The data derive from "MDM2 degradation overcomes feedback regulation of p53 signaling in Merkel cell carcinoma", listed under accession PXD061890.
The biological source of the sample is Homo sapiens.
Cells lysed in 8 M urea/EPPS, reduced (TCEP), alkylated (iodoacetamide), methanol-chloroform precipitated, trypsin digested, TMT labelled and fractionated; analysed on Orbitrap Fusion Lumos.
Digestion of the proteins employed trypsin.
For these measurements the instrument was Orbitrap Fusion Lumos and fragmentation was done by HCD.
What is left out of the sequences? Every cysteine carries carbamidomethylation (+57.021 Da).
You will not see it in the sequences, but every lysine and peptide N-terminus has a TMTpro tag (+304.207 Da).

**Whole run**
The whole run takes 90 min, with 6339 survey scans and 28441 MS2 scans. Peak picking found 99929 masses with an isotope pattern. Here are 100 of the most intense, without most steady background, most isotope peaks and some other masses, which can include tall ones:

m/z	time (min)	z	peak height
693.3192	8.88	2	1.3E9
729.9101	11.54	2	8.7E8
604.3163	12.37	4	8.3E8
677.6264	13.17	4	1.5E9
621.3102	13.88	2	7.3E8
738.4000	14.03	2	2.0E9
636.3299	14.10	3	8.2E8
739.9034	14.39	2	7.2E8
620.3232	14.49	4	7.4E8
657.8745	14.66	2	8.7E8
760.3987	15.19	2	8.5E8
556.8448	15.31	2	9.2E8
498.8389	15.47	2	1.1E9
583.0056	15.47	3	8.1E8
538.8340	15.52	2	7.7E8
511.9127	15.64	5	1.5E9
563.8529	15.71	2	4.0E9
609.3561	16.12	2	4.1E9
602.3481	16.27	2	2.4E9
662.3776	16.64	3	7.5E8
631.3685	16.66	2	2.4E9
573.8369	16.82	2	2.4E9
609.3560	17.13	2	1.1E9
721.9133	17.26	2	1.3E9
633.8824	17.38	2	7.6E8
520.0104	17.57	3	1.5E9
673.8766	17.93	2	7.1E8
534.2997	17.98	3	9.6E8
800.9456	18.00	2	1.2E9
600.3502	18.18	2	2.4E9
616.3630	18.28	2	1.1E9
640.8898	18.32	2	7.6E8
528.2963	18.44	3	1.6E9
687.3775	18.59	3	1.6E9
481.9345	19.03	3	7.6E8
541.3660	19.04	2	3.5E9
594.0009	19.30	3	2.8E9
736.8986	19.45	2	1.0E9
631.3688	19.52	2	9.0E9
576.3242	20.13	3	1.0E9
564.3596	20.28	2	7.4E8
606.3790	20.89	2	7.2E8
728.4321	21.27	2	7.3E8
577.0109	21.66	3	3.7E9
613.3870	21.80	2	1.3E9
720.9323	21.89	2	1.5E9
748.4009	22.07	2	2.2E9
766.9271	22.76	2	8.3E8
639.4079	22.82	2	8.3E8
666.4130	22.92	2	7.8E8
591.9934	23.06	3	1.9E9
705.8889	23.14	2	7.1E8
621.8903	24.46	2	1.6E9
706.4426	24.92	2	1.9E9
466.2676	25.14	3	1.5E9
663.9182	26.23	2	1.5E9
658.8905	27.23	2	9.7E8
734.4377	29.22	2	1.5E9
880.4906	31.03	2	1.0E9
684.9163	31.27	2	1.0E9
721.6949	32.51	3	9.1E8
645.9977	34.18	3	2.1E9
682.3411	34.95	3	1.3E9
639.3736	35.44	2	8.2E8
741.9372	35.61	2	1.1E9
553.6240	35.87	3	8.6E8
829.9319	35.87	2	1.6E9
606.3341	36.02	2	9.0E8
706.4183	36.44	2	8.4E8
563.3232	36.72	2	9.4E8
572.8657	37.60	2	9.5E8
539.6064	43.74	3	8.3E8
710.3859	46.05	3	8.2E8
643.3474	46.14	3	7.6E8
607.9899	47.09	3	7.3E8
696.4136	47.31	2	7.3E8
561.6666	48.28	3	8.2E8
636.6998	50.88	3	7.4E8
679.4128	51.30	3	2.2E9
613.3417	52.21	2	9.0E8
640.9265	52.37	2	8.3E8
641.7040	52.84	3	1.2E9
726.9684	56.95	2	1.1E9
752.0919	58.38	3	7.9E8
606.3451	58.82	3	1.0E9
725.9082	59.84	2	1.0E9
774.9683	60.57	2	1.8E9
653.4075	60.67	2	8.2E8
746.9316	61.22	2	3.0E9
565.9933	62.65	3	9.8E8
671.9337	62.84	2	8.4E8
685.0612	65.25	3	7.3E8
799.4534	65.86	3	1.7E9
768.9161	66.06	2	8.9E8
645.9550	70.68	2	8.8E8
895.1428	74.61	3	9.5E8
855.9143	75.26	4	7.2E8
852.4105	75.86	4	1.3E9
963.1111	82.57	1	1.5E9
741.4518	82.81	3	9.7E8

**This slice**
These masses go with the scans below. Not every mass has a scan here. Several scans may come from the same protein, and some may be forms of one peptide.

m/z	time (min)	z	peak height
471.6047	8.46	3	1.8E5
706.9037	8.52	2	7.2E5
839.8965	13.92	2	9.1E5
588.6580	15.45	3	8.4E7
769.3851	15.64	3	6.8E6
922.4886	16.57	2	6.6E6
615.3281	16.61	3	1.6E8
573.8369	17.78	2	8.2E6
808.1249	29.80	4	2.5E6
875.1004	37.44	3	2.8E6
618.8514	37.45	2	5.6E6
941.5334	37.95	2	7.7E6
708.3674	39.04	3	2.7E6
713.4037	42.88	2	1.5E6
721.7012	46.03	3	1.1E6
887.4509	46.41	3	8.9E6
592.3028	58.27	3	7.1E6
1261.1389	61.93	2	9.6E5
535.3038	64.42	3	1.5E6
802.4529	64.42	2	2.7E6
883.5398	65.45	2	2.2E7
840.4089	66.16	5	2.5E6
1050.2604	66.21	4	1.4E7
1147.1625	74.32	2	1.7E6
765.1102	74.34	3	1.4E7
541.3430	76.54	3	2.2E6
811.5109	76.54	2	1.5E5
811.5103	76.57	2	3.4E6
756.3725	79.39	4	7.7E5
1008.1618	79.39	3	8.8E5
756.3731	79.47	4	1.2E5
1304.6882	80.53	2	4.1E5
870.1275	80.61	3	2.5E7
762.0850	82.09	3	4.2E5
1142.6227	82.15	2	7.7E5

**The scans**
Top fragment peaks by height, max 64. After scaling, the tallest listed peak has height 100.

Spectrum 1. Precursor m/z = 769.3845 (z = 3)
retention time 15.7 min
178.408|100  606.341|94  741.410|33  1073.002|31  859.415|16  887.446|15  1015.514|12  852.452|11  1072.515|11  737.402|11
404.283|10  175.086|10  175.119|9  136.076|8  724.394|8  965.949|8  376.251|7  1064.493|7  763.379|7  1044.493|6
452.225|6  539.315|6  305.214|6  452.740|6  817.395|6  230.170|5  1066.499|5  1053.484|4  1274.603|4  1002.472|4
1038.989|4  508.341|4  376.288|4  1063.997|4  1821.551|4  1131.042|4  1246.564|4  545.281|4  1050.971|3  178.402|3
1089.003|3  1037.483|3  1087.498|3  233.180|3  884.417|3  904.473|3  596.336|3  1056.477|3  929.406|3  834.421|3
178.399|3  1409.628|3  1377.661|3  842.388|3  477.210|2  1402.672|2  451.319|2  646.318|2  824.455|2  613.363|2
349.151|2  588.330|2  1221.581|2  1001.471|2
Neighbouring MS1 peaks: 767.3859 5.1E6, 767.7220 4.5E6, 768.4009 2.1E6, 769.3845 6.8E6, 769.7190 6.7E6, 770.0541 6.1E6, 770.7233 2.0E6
Interpretation: none found

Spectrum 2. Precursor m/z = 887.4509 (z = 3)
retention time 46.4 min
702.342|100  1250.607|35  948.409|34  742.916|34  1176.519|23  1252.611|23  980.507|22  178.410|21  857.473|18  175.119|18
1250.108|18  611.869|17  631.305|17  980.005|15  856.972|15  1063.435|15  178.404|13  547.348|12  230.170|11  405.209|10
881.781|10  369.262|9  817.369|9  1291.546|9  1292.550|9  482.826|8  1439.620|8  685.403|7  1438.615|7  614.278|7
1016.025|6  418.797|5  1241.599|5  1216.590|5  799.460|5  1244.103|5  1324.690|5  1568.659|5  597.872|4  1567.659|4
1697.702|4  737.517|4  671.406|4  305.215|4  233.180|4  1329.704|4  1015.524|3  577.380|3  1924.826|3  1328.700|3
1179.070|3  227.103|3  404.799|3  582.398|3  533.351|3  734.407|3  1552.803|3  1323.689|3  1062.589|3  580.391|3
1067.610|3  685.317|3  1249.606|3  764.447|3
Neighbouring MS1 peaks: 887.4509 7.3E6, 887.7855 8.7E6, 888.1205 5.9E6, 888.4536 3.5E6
Interpretation: KVQEEFDIDMDAPETER (confidence 99%)
Fragment matches: 702.342 (y6), 948.409 (y8), 742.916 (b7²⁺), 1176.519 (y10), 980.507 (b11²⁺+i), 857.473 (b9²⁺+i), 175.119 (y1), 611.869 (b5²⁺), 631.305 (y5), 980.005 (b11²⁺), 856.972 (b9²⁺), 1063.435 (y9), 547.348 (b4²⁺), 405.209 (y3), 881.781 (precursor-NH3³⁺), 369.262 (b1²⁺), 817.369 (y7), 1291.546 (y11), 1292.550 (y11+i), 482.826 (b3²⁺), 1439.620 (y12+i), 685.403 (b6²⁺), 1438.615 (y12), 614.278 (y5-NH3), 1016.025 (b12²⁺+i), 418.797 (b2²⁺), 799.460 (b8²⁺), 1568.659 (y13+i), 1567.659 (y13), 737.517 (b1), 305.215 (tag ion), 1015.524 (b12²⁺), 227.103 (internal PE), 734.407 (b7-NH3²⁺), 685.317 (y6-NH3)

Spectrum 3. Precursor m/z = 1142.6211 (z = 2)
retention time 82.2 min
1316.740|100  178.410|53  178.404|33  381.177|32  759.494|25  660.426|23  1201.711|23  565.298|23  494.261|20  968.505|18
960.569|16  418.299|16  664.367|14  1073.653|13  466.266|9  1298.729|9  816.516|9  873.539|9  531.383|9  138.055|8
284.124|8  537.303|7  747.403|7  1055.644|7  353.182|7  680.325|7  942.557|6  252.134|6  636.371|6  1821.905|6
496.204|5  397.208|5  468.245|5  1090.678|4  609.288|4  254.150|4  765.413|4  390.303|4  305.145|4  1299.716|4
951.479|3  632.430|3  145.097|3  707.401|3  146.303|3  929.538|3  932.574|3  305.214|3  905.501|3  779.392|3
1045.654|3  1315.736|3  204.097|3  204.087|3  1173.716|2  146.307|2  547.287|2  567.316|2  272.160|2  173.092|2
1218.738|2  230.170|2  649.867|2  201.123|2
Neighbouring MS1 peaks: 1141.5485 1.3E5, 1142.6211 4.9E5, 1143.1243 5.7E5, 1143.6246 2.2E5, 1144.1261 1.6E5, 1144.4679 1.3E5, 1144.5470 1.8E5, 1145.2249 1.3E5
Interpretation: ILEVGGSLQDPPGELAVTAN (confidence 99%)
Fragment matches: 1316.740 (b10), 381.177 (internal PPGE), 759.494 (b4), 660.426 (b3), 1201.711 (b9), 565.298 (internal PPGELA), 494.261 (internal PPGEL), 968.505 (y10), 960.569 (b7), 418.299 (b1), 1073.653 (b8), 1298.729 (b10-H2O), 816.516 (b5), 873.539 (b6), 531.383 (b2), 284.124 (internal PGE), 1055.644 (b8-H2O), 942.557 (b7-H2O), 252.134 (internal PPG), 397.208 (internal PGEL), 468.245 (internal PGELA), 254.150 (internal AVT-H2O), 390.303 (a1), 305.145 (y3), 1299.716 (b10-NH3), 951.479 (y10-NH3), 632.430 (a3), 145.097 (internal TA-CO), 932.574 (a7), 305.214 (tag ion), 1045.654 (a8), 204.097 (y2), 1173.716 (a9), 567.316 (internal PGELAV), 272.160 (internal AVT), 173.092 (internal TA), 201.123 (internal SL)

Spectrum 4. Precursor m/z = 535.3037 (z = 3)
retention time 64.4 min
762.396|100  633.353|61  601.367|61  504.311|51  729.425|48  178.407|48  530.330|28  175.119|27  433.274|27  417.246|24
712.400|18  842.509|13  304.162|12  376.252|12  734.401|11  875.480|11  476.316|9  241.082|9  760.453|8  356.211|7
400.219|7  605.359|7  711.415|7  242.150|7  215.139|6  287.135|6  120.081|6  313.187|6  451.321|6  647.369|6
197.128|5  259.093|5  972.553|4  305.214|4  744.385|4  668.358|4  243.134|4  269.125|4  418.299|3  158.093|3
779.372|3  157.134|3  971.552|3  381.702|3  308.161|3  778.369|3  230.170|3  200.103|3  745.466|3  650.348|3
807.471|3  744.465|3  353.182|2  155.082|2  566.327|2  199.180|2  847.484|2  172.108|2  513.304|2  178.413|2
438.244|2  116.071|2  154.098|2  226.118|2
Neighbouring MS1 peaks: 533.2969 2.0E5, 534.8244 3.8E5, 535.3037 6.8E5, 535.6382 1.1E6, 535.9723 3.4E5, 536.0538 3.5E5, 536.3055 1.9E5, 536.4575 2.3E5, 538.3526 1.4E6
Interpretation: AGAEELQALLER (confidence 99%)
Fragment matches: 762.396 (b5), 633.353 (b4), 601.367 (y5), 504.311 (b3), 729.425 (y6), 530.330 (y4), 175.119 (y1), 433.274 (b2), 417.246 (y3), 712.400 (y6-NH3), 842.509 (y7), 304.162 (y2), 376.252 (b1), 734.401 (a5), 875.480 (b6), 476.316 (a3), 241.082 (internal EE-H2O), 356.211 (y6-H2O²⁺), 400.219 (y3-NH3), 605.359 (a4), 711.415 (y6-H2O), 242.150 (internal LQ), 215.139 (internal EL-CO), 287.135 (y2-NH3), 313.187 (internal LQA), 259.093 (internal EE), 305.214 (tag ion), 744.385 (b5-H2O), 243.134 (internal EL), 158.093 (y1-NH3), 971.552 (y8), 200.103 (internal QA), 847.484 (a6), 172.108 (internal QA-CO), 513.304 (y4-NH3)

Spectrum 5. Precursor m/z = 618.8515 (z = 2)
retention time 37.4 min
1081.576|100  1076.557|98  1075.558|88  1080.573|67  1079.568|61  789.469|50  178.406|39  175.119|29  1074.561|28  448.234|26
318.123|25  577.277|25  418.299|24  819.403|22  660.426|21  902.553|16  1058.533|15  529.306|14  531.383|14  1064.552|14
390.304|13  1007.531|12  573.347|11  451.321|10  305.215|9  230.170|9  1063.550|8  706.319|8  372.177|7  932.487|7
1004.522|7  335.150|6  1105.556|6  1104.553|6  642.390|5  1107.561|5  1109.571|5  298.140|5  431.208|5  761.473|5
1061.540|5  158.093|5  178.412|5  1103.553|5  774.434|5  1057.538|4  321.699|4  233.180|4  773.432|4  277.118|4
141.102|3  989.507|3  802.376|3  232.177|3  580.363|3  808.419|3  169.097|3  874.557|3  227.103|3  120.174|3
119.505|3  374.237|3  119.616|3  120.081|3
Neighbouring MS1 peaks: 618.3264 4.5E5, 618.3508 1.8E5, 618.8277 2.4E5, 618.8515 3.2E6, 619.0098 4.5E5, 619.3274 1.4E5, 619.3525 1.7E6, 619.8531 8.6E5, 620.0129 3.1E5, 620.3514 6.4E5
Interpretation: IIEEICR (confidence 99%)
Fragment matches: 789.469 (b4), 175.119 (y1), 448.234 (y3), 318.123 (y2-NH3), 577.277 (y4), 418.299 (b1), 819.403 (y6), 660.426 (b3), 902.553 (b5), 531.383 (b2), 390.304 (a1), 305.215 (tag ion), 706.319 (y5), 372.177 (internal IEE), 335.150 (y2), 431.208 (y3-NH3), 761.473 (a4), 158.093 (y1-NH3), 802.376 (y6-NH3), 874.557 (a5)

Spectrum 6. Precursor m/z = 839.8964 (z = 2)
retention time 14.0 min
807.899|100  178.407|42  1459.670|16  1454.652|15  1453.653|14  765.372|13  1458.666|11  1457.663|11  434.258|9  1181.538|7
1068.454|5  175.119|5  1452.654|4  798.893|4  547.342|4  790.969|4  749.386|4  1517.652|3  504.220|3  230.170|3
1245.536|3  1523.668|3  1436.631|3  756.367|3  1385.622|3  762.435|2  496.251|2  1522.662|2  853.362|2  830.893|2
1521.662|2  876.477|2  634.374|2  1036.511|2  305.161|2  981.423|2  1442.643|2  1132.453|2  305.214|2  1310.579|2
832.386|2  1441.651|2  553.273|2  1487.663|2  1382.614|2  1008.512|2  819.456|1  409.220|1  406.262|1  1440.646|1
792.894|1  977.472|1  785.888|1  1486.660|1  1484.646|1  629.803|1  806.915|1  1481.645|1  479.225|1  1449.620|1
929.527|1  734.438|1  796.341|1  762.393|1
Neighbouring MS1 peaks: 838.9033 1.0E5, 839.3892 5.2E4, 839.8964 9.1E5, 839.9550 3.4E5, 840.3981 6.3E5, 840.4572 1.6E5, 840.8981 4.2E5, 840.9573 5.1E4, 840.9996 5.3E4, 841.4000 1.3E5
Interpretation: ELSQGGCM[Oxidation]SSFR (confidence 90%)
Fragment matches: 807.899 (precursor-CH4SO²⁺), 434.258 (b1), 1181.538 (y11-CH4SO), 1068.454 (y10-CH4SO), 175.119 (y1), 547.342 (b2), 1245.536 (y11), 762.435 (b4), 496.251 (y4), 853.362 (y8-CH4SO), 830.893 (precursor-H2O²⁺), 876.477 (b6), 634.374 (b3), 1036.511 (b7), 305.161 (y2-NH3), 981.423 (y9-CH4SO), 1132.453 (y10), 305.214 (tag ion), 1487.663 (b11-H2O+i), 1008.512 (a7), 819.456 (b5), 409.220 (y3), 406.262 (a1), 1486.660 (b11-H2O), 479.225 (y4-NH3), 734.438 (a4), 796.341 (y7-CH4SO)

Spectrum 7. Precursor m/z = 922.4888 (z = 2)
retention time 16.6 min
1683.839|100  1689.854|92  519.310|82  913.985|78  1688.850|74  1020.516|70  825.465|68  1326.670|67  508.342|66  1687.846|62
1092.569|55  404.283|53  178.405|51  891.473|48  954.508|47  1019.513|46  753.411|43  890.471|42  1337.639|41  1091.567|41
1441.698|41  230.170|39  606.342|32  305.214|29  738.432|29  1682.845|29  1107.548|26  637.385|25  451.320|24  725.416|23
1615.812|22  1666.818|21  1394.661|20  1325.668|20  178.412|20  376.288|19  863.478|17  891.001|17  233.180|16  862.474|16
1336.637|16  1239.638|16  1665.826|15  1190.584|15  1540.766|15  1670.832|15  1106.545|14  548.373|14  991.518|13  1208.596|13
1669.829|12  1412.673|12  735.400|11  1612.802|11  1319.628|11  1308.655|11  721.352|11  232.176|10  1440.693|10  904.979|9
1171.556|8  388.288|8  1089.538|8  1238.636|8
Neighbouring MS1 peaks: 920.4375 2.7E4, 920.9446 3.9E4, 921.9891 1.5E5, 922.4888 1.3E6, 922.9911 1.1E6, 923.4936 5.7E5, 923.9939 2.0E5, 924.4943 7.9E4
Interpretation: VDSFHESTEGK (confidence 99%)
Fragment matches: 519.310 (b2), 825.465 (y5), 508.342 (y2), 1092.569 (y7+i), 404.283 (b1), 891.473 (b5+i), 954.508 (y6), 1019.513 (b6), 753.411 (b4), 890.471 (b5), 1091.567 (y7), 606.342 (b3), 305.214 (tag ion), 738.432 (y4), 637.385 (y3), 451.320 (y1), 725.416 (a4), 1325.668 (y9), 376.288 (a1), 863.478 (a5+i), 862.474 (a5), 1336.637 (b9), 1106.545 (b7), 991.518 (a6), 735.400 (b4-H2O), 1440.693 (y10), 1238.636 (y8)

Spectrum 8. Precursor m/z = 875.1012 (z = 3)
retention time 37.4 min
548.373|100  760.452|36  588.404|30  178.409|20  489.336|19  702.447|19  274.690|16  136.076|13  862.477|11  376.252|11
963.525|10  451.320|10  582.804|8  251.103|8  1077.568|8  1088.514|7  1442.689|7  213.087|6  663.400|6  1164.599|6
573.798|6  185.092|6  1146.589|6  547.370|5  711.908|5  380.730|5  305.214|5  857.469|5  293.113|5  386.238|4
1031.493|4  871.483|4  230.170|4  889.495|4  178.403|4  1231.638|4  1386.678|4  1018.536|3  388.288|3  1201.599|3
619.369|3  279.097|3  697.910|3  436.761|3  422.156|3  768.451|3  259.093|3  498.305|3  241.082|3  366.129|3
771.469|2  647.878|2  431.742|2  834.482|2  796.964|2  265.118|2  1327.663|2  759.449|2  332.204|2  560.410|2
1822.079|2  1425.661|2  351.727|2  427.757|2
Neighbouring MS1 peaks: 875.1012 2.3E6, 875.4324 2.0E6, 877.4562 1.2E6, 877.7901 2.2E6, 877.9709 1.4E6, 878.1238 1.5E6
Interpretation: ALVNCTNSYDYEEPDPK (confidence 99%)
Fragment matches: 548.373 (y2), 760.452 (y4), 588.404 (b3), 489.336 (b2), 702.447 (b4), 274.690 (y2²⁺), 136.076 (imm Y), 862.477 (b5), 376.252 (b1), 963.525 (b6), 451.320 (y1), 251.103 (internal SY), 1077.568 (b7), 1442.689 (b10), 213.087 (internal PD), 663.400 (y3), 1164.599 (b8), 185.092 (internal PD-CO), 1146.589 (b8-H2O), 380.730 (y4²⁺), 305.214 (tag ion), 293.113 (internal YE), 871.483 (y5-H2O), 889.495 (y5), 1018.536 (y6), 279.097 (internal YD), 422.156 (internal YEE), 259.093 (internal EE), 241.082 (internal EE-H2O), 366.129 (internal SYD), 834.482 (a5), 265.118 (internal YE-CO), 1327.663 (b9), 332.204 (y3²⁺), 560.410 (a3), 1425.661 (b10-NH3)

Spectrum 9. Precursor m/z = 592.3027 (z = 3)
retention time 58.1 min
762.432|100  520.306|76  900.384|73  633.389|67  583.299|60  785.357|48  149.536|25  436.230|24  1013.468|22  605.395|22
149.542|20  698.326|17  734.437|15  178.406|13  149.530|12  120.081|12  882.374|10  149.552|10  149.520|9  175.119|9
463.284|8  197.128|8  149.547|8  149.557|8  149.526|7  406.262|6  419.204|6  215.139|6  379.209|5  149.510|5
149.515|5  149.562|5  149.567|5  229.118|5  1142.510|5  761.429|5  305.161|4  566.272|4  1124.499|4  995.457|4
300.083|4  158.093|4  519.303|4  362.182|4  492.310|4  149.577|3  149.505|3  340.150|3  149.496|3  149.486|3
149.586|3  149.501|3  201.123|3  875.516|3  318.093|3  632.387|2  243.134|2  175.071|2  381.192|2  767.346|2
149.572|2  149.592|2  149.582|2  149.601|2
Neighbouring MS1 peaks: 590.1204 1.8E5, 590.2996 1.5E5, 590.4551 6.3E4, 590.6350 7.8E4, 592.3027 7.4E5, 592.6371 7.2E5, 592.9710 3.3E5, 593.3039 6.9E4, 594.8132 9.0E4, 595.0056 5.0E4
Interpretation: TGGLEIDSDFGGFR (confidence 99%)
Fragment matches: 762.432 (b5), 520.306 (b3), 900.384 (y8), 633.389 (b4), 583.299 (y5), 785.357 (y7), 436.230 (y4), 1013.468 (y9), 605.395 (a4), 698.326 (y6), 734.437 (a5), 120.081 (imm F), 882.374 (y8-H2O), 175.119 (y1), 463.284 (b2), 406.262 (b1), 419.204 (y4-NH3), 215.139 (internal LE-CO), 379.209 (y3), 229.118 (internal ID), 1142.510 (y10), 305.161 (y2-NH3), 566.272 (y5-NH3), 1124.499 (y10-H2O), 995.457 (y9-H2O), 300.083 (internal DSD-H2O), 158.093 (y1-NH3), 362.182 (y3-NH3), 492.310 (a3), 201.123 (internal ID-CO), 875.516 (b6), 318.093 (internal DSD), 243.134 (internal LE), 767.346 (y7-H2O)

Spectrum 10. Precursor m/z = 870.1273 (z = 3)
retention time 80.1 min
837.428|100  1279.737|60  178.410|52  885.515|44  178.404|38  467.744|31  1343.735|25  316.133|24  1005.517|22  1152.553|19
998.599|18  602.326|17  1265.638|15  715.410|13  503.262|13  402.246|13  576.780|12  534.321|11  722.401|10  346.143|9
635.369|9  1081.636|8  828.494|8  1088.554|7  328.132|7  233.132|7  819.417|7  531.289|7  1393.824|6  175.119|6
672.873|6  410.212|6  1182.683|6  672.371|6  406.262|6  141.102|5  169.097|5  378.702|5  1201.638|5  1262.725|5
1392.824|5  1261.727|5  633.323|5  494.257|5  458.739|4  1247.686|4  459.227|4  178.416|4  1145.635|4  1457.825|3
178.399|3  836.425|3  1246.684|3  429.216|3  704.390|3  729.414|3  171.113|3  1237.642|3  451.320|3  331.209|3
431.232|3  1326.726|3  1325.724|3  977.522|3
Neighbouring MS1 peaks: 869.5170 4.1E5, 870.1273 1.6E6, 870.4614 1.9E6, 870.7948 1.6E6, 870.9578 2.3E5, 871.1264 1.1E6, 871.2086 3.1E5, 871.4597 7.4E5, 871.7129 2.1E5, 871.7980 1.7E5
Interpretation: TQTSDPAM[Oxidation]LPTM[Oxidation]IGLLAEAGVR (confidence 99%)
Fragment matches: 837.428 (b5), 1279.737 (y13-CH4SO), 885.515 (y9), 1343.735 (y13), 316.133 (internal PAM[Oxidation]), 1005.517 (b7), 1152.553 (b8), 998.599 (y10), 602.326 (y6), 1265.638 (b9), 715.410 (y7), 402.246 (y4), 534.321 (b2), 722.401 (b4), 346.143 (internal PTM[Oxidation]), 635.369 (b3), 1081.636 (y11-CH4SO), 828.494 (y8), 1088.554 (b8-CH4SO), 328.132 (internal PTM[Oxidation]-H2O), 819.417 (b5-H2O), 531.289 (y5), 1393.824 (y14-CH4SO+i), 175.119 (y1), 672.873 (y13²⁺+i), 1182.683 (y12-CH4SO), 672.371 (y13²⁺), 406.262 (b1), 141.102 (internal PA-CO), 169.097 (internal PA), 1201.638 (b9-CH4SO), 1392.824 (y14-CH4SO), 1247.686 (y12+i), 459.227 (internal M[Oxidation]LPT), 1145.635 (y11), 1246.684 (y12), 429.216 (internal PAM[Oxidation]L), 704.390 (b4-H2O), 171.113 (internal IG), 1237.642 (a9), 331.209 (y3), 431.232 (internal M[Oxidation]IGL), 1326.726 (y13-H2O+i), 1325.724 (y13-H2O), 977.522 (a7)

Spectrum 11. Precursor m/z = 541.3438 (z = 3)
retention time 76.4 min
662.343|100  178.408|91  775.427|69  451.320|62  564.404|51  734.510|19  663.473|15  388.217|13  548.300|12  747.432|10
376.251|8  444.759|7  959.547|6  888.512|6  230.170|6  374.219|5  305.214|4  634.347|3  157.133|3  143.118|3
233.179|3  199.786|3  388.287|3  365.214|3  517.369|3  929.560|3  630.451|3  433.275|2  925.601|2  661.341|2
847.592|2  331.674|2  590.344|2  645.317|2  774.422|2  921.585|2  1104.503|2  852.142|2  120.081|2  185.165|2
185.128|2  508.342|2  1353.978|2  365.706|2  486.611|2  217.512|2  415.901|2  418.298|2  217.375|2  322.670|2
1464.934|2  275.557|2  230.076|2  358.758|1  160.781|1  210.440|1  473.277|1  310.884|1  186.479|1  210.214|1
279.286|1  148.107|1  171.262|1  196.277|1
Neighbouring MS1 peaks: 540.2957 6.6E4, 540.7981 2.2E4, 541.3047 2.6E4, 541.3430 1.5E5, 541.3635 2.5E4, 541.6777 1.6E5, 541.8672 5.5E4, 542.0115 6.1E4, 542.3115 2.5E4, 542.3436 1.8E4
Interpretation: AGDNILAVLK (confidence 99%)
Fragment matches: 662.343 (b4), 775.427 (b5), 451.320 (y1), 564.404 (y2), 734.510 (y4), 663.473 (y3), 548.300 (b3), 747.432 (a5), 376.251 (b1), 959.547 (b7), 888.512 (b6), 305.214 (tag ion), 634.347 (a4), 157.133 (internal LA-CO), 433.275 (b2), 847.592 (y5), 645.317 (b4-NH3), 185.128 (internal LA), 230.076 (internal DN)

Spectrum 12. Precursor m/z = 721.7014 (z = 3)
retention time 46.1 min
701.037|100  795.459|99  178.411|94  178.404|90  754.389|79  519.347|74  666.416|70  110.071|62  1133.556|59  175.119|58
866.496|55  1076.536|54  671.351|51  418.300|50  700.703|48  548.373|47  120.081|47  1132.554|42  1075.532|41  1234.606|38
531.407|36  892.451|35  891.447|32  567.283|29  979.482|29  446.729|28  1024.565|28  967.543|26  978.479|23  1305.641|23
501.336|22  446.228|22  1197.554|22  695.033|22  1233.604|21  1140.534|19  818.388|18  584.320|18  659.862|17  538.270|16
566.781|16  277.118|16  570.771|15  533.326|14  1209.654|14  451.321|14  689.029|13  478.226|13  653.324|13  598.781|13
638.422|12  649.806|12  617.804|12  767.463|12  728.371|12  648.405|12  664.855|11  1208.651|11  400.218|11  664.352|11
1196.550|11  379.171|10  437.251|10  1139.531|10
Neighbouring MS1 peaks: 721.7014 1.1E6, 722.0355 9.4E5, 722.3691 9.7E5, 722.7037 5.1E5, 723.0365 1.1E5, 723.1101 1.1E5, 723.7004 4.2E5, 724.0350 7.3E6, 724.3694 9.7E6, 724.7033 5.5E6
Interpretation: LTFEATGPSHM[Oxidation]SFYVR (confidence 99%)
Fragment matches: 795.459 (b4), 754.389 (y6-CH4SO), 519.347 (b2), 666.416 (b3), 110.071 (imm H), 1133.556 (y10-CH4SO+i), 175.119 (y1), 866.496 (b5), 1076.536 (y9-CH4SO+i), 671.351 (y5), 418.300 (b1), 120.081 (imm F), 1132.554 (y10-CH4SO), 1075.532 (y9-CH4SO), 892.451 (y7-CH4SO+i), 891.447 (y7-CH4SO), 979.482 (y8-CH4SO+i), 1024.565 (b7), 967.543 (b6), 978.479 (y8-CH4SO), 501.336 (b2-H2O), 446.228 (y7-CH4SO²⁺), 1233.604 (y11-CH4SO), 818.388 (y6), 584.320 (y4), 566.781 (y10-CH4SO²⁺), 1209.654 (b9+i), 478.226 (y7²⁺), 598.781 (y10²⁺), 638.422 (a3), 767.463 (a4), 648.405 (b3-H2O), 664.855 (b10-H2O²⁺+i), 1208.651 (b9), 664.352 (b10-H2O²⁺), 1196.550 (y10), 379.171 (internal GPSH), 437.251 (y3), 1139.531 (y9)

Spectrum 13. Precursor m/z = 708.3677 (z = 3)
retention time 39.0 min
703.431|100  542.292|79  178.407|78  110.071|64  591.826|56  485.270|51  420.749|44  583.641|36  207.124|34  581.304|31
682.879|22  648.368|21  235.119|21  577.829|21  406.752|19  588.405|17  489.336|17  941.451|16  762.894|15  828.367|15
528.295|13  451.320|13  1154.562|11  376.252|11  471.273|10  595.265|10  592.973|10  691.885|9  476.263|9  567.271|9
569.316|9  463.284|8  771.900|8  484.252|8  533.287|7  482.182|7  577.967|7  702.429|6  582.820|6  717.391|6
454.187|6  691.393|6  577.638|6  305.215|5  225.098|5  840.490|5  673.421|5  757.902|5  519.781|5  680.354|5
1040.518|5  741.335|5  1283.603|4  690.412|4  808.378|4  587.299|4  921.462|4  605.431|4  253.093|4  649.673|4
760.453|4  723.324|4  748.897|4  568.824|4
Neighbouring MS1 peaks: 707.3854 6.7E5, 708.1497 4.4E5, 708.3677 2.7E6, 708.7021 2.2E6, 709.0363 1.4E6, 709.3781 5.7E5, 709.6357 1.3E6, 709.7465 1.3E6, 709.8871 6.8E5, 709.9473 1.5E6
Interpretation: ALVDHENVISCPHLGAS (confidence 99%)
Fragment matches: 703.431 (b4), 542.292 (b7²⁺), 110.071 (imm H), 591.826 (b8²⁺), 485.270 (b6²⁺), 420.749 (b5²⁺), 207.124 (internal PH-CO), 581.304 (y6), 682.879 (b10-H2O²⁺), 648.368 (b9²⁺), 235.119 (internal PH), 588.405 (b3), 489.336 (b2), 941.451 (y9), 762.894 (b11-H2O²⁺), 828.367 (y8), 1154.562 (y11), 376.252 (b1), 691.885 (b10²⁺), 476.263 (b6-H2O²⁺), 771.900 (b11²⁺), 484.252 (y5), 533.287 (b7-H2O²⁺), 482.182 (internal SCPH), 582.820 (b8-H2O²⁺), 305.215 (tag ion), 225.098 (internal DH-CO), 840.490 (b5), 1040.518 (y10), 741.335 (y7), 1283.603 (y12), 253.093 (internal DH), 723.324 (y7-H2O)

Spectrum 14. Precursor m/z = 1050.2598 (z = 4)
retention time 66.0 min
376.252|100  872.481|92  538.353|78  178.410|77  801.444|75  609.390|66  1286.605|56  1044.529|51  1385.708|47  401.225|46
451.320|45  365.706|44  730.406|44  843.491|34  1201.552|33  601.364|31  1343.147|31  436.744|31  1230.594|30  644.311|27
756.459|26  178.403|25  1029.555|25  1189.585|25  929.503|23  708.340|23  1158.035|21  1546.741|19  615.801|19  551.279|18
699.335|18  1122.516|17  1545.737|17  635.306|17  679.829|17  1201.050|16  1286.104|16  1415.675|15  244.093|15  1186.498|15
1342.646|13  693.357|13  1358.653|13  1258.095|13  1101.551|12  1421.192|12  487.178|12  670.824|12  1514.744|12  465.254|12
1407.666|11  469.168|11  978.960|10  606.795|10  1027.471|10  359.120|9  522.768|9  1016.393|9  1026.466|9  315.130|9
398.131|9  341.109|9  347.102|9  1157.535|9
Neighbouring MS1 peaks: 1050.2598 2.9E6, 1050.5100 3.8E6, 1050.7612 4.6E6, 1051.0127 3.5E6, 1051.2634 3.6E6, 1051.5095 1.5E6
Interpretation: APQEAAGDGEGAGVLGLSASAECHLCPVCGESFASK (confidence 99%)
Fragment matches: 376.252 (b1), 872.481 (b6), 538.353 (y2), 801.444 (b5), 609.390 (y3), 1044.529 (b8), 1385.708 (y10), 451.320 (y1), 730.406 (b4), 843.491 (y5), 1201.552 (y19²⁺+i), 601.364 (b3), 1343.147 (y22²⁺+i), 1230.594 (b10), 756.459 (y4), 1029.555 (y7), 1189.585 (y8), 929.503 (b7), 1158.035 (y18²⁺+i), 1546.741 (y11+i), 1545.737 (y11), 1201.050 (y19²⁺), 1286.104 (y21²⁺), 1415.675 (b13), 244.093 (internal AGD), 1342.646 (y22²⁺), 693.357 (y10²⁺), 1358.653 (b12), 1101.551 (b9), 1514.744 (b14), 359.120 (internal GDGE), 315.130 (internal AAGD), 347.102 (internal CGE), 1157.535 (y18²⁺)

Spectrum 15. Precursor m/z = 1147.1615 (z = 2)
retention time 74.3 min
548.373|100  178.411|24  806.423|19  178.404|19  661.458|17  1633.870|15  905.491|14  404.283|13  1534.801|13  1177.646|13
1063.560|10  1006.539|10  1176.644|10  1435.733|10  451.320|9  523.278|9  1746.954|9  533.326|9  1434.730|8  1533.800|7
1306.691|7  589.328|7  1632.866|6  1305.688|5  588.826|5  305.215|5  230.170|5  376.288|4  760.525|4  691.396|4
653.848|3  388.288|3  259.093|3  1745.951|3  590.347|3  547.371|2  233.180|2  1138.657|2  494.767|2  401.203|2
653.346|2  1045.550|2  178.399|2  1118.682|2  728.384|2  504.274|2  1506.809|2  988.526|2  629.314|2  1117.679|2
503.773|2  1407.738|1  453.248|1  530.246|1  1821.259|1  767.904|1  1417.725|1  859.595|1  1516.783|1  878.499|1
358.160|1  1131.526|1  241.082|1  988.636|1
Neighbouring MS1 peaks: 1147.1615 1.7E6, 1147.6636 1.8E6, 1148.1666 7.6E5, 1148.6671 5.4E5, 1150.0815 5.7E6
Interpretation: VEGTDVTGIEEVVIPK (confidence 99%)
Fragment matches: 548.373 (y2), 806.423 (b5), 661.458 (y3), 905.491 (b6), 404.283 (b1), 1534.801 (b12+i), 1177.646 (b9+i), 1063.560 (b8), 1006.539 (b7), 1176.644 (b9), 1435.733 (b11+i), 451.320 (y1), 533.326 (b2), 1434.730 (b11), 1533.800 (b12), 1306.691 (b10+i), 1632.866 (b13), 1305.688 (b10), 305.215 (tag ion), 376.288 (a1), 760.525 (y4), 691.396 (b4), 259.093 (internal EE), 1745.951 (b14), 590.347 (b3), 1138.657 (precursor-NH3²⁺), 401.203 (internal TGIE), 1045.550 (b8-H2O), 1118.682 (y7+i), 988.526 (b7-H2O), 1117.679 (y7), 859.595 (y5), 358.160 (internal EEV), 241.082 (internal EE-H2O), 988.636 (y6)

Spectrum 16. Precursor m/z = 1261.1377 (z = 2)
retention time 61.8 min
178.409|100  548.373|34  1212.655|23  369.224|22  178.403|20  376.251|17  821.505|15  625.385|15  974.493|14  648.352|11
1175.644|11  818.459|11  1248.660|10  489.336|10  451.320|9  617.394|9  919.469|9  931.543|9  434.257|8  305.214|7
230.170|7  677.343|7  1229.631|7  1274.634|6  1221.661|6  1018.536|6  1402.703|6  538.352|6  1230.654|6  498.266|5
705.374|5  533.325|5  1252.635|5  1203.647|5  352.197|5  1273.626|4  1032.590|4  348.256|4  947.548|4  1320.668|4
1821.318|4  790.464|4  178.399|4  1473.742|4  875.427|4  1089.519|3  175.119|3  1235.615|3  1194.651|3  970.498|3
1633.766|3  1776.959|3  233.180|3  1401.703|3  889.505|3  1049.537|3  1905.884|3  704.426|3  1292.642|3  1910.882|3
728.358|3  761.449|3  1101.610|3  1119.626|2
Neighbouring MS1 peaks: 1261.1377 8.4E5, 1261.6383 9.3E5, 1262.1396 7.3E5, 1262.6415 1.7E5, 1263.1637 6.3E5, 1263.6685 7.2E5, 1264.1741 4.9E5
Interpretation: ALQSGQCAGAALDVFTEEPPR (confidence 99%)
Fragment matches: 369.224 (y3), 376.251 (b1), 974.493 (y8), 489.336 (b2), 617.394 (b3), 305.214 (tag ion), 498.266 (y4), 352.197 (y3-NH3), 348.256 (a1), 875.427 (y7), 1089.519 (y9), 175.119 (y1), 1401.703 (y13), 889.505 (b6), 1049.537 (b7), 704.426 (b4), 728.358 (y6), 761.449 (b5)

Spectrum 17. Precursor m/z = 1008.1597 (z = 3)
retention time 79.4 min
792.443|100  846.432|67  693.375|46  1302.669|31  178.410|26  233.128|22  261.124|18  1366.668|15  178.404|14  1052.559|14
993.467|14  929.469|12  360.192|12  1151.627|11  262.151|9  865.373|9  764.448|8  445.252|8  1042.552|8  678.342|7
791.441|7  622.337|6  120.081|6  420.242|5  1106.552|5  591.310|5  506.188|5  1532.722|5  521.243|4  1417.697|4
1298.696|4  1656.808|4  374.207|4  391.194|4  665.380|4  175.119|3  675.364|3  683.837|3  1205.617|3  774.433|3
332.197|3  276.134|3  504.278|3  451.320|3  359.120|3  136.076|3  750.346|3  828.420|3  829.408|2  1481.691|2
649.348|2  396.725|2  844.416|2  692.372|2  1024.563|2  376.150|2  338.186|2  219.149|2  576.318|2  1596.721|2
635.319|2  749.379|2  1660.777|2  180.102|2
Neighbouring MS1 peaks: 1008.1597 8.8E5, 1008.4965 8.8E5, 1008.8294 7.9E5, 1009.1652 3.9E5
Interpretation: DTTAVPYVFQDDPYLM[Oxidation]PASSLESR (confidence 99%)
Fragment matches: 792.443 (b5), 846.432 (y8), 693.375 (b4), 1302.669 (y12-CH4SO), 233.128 (internal PY-CO), 261.124 (internal PY), 1366.668 (y12), 1052.559 (b7), 993.467 (y9), 929.469 (y9-CH4SO), 360.192 (internal VPY), 1151.627 (b8), 262.151 (y2), 764.448 (a5), 1042.552 (y10-CH4SO), 678.342 (y6), 622.337 (b3), 120.081 (imm F), 420.242 (b1), 1106.552 (y10), 591.310 (y5), 506.188 (internal FQDD), 1532.722 (y14-CH4SO), 521.243 (internal PYLM[Oxidation]), 1417.697 (y13-CH4SO), 1298.696 (b9), 1656.808 (b12), 374.207 (internal PYL), 391.194 (y3), 665.380 (a4), 175.119 (y1), 675.364 (b4-H2O), 683.837 (y12²⁺), 1205.617 (y11-CH4SO), 774.433 (b5-H2O), 276.134 (internal FQ), 504.278 (y4), 359.120 (internal QDD), 136.076 (imm Y), 750.346 (internal PYVFQD), 828.420 (y8-H2O), 829.408 (y8-NH3), 1481.691 (y13), 1024.563 (a7), 376.150 (internal DPY), 1596.721 (y14), 635.319 (internal PYVFQ), 749.379 (y7), 1660.777 (y15-CH4SO)

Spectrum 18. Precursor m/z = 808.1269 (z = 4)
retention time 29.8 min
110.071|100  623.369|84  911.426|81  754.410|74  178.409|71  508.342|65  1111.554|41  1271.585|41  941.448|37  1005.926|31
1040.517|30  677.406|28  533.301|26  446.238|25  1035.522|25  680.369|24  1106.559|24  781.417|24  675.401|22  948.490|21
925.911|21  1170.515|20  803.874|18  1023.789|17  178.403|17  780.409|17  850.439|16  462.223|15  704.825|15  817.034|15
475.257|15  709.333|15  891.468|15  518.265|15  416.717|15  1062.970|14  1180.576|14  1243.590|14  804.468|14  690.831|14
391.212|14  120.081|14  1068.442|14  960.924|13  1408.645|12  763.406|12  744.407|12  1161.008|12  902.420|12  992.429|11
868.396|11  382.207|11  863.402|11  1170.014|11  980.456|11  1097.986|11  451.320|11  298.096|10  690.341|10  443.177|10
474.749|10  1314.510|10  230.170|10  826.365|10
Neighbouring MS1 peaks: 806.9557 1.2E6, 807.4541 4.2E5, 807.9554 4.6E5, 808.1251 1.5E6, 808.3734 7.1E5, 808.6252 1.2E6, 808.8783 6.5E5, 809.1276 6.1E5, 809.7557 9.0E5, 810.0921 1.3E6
Interpretation: NNFTCVACHPTEDCIASGHMDGK (confidence 99%)
Fragment matches: 110.071 (imm H), 623.369 (y3), 911.426 (y14²⁺), 754.410 (y4), 508.342 (y2), 1111.554 (b7), 1271.585 (b8), 941.448 (b5), 1005.926 (b14²⁺), 1040.517 (b6), 533.301 (b2), 446.238 (y5²⁺), 1035.522 (y7), 680.369 (b3), 1106.559 (y8), 781.417 (b4), 948.490 (y6), 925.911 (b13²⁺), 1170.515 (b18²⁺+i), 803.874 (b11²⁺), 704.825 (b9²⁺), 817.034 (y19³⁺), 891.468 (y5), 518.265 (y7²⁺), 1243.590 (a8), 120.081 (imm F), 1408.645 (b9), 763.406 (b4-H2O), 1161.008 (b18-H2O²⁺), 902.420 (y14-H2O²⁺), 868.396 (b12²⁺), 1170.014 (b18²⁺), 1097.986 (b16²⁺), 451.320 (y1), 298.096 (internal CH), 690.341 (y10²⁺), 443.177 (internal PTED), 474.749 (y6²⁺)

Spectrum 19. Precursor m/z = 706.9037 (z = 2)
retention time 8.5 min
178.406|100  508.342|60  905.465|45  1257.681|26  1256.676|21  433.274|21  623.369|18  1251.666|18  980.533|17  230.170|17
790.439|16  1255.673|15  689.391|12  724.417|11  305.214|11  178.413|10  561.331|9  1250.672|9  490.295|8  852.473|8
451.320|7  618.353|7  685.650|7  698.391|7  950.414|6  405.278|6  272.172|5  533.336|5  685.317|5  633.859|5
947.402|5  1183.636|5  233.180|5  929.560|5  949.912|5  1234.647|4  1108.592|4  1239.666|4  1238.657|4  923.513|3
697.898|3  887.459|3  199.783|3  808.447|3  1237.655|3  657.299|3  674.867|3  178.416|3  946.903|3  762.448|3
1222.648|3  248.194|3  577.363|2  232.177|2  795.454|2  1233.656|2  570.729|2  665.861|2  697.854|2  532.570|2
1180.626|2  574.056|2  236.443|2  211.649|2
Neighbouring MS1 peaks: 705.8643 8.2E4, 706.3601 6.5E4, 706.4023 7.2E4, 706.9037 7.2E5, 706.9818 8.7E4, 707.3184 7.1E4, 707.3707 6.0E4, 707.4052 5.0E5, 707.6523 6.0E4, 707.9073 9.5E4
Interpretation: QGAGATN[Deamidated]GK (confidence 99%)
Fragment matches: 508.342 (y2), 905.465 (b7), 433.274 (b1), 623.369 (y3), 980.533 (y8), 790.439 (b6), 689.391 (b5), 724.417 (y4), 305.214 (tag ion), 561.331 (b3), 490.295 (b2), 852.473 (y6), 451.320 (y1), 618.353 (b4), 698.391 (precursor-NH3²⁺), 405.278 (a1), 533.336 (a3), 923.513 (y7), 697.898 (precursor-H2O²⁺), 887.459 (b7-H2O), 762.448 (a6), 795.454 (y5)

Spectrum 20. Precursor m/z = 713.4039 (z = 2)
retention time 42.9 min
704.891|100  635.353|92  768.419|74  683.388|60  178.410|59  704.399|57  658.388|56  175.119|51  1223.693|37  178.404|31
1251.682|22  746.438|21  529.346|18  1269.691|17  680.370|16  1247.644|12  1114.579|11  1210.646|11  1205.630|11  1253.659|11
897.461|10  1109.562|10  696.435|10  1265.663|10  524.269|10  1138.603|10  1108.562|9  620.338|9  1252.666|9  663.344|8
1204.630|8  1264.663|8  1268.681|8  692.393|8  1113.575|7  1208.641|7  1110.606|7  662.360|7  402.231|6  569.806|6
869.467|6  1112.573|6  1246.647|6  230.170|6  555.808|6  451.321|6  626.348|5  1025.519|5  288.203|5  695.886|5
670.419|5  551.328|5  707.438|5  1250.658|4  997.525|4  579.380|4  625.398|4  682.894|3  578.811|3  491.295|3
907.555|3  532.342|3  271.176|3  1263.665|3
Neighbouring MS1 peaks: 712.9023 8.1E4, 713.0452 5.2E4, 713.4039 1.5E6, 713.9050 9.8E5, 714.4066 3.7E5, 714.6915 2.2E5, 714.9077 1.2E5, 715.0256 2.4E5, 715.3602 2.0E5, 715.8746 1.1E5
Interpretation: GGIVDEGALLR with a sodium ion in place of a proton (+21.982 Da) (unlocalised) (confidence 90%)
Fragment matches: 704.891 (precursor-NH3²⁺), 768.419 (b5), 704.399 (precursor-H2O²⁺), 658.388 (y6), 175.119 (y1), 1223.693 (a10), 1251.682 (b10), 529.346 (y5), 897.461 (b6), 1138.603 (b9), 1110.606 (a9), 869.467 (a6), 1025.519 (b8), 288.203 (y2), 997.525 (a8), 532.342 (b3), 271.176 (y2-NH3)

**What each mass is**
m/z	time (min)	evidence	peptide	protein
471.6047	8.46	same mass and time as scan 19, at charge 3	QGAGATN[Deamidated]GK	PCP4
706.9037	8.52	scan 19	QGAGATN[Deamidated]GK	PCP4
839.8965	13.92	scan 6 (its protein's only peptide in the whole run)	ELSQGGCM[Oxidation]SSFR	TMEM209 (rests on one peptide)
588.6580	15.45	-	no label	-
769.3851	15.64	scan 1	no label	-
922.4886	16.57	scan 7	VDSFHESTEGK	PRPF31
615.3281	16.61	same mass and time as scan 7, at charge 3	VDSFHESTEGK	PRPF31
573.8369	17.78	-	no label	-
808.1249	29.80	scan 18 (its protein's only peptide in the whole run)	NNFTCVACHPTEDCIASGHMDGK	WDR75 (rests on one peptide)
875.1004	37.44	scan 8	ALVNCTNSYDYEEPDPK	UNC45A
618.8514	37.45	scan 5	IIEEICR	UBR3
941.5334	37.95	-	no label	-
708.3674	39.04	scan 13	ALVDHENVISCPHLGAS	PHGDH
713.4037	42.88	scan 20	GGIVDEGALLR and a sodium ion in place of a proton (+21.982 Da), position not fixed by the fragments	PHGDH
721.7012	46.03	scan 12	LTFEATGPSHM[Oxidation]SFYVR	ERMP1
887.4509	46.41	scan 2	KVQEEFDIDMDAPETER	PCP4
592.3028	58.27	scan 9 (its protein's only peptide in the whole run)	TGGLEIDSDFGGFR	AIFM1 (rests on one peptide)
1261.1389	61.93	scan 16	ALQSGQCAGAALDVFTEEPPR	PHGDH
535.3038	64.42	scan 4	AGAEELQALLER	UBR3
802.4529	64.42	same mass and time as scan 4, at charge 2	AGAEELQALLER	UBR3
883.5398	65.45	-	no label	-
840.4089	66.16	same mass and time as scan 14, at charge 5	APQEAAGDGEGAGVLGLSASAECHLCPVCGESFASK	INSM1
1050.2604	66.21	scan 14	APQEAAGDGEGAGVLGLSASAECHLCPVCGESFASK	INSM1
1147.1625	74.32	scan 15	VEGTDVTGIEEVVIPK	PTCD3
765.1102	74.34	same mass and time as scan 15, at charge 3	VEGTDVTGIEEVVIPK	PTCD3
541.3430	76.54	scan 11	AGDNILAVLK	ERMP1
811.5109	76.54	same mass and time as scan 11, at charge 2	AGDNILAVLK	ERMP1
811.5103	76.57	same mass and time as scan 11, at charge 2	AGDNILAVLK	ERMP1
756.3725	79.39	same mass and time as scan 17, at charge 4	DTTAVPYVFQDDPYLM[Oxidation]PASSLESR	PTCD3
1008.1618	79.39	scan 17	DTTAVPYVFQDDPYLM[Oxidation]PASSLESR	PTCD3
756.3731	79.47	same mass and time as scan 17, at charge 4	DTTAVPYVFQDDPYLM[Oxidation]PASSLESR	PTCD3
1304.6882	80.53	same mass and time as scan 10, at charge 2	TQTSDPAM[Oxidation]LPTM[Oxidation]IGLLAEAGVR	PHGDH
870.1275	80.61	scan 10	TQTSDPAM[Oxidation]LPTM[Oxidation]IGLLAEAGVR	PHGDH
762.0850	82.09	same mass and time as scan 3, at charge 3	ILEVGGSLQDPPGELAVTAN	UNC45A
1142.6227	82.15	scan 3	ILEVGGSLQDPPGELAVTAN	UNC45A

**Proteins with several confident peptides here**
- Scans 2 and 19: 2 peptides of Calmodulin regulator protein PCP4 (PCP4, P48539). These scans cover residues 5-13 and 25-41 of its 62 residues.
- Scans 3 and 8: 2 peptides of Protein unc-45 homolog A (UNC45A, Q9H3U1). These scans cover residues 347-366 and 592-608 of its 944 residues.
- Scans 4 and 5: 2 peptides of E3 ubiquitin-protein ligase UBR3 (UBR3, Q6ZT12). These scans cover residues 46-57 and 1152-1158 of its 1888 residues.
- Scans 10, 13, 16 and 20: 4 peptides of D-3-phosphoglycerate dehydrogenase (PHGDH, O43175). These scans cover residues 237-268, 271-287 and 470-491 of its 533 residues.
- Scans 11 and 12: 2 peptides of Endoplasmic reticulum metallopeptidase 1 (ERMP1, Q7Z2K6). These scans cover residues 371-380 and 790-805 of its 904 residues.
- Scans 15 and 17: 2 peptides of Small ribosomal subunit protein mS39 (PTCD3, Q96EY7). These scans cover residues 46-61 and 81-104 of its 689 residues.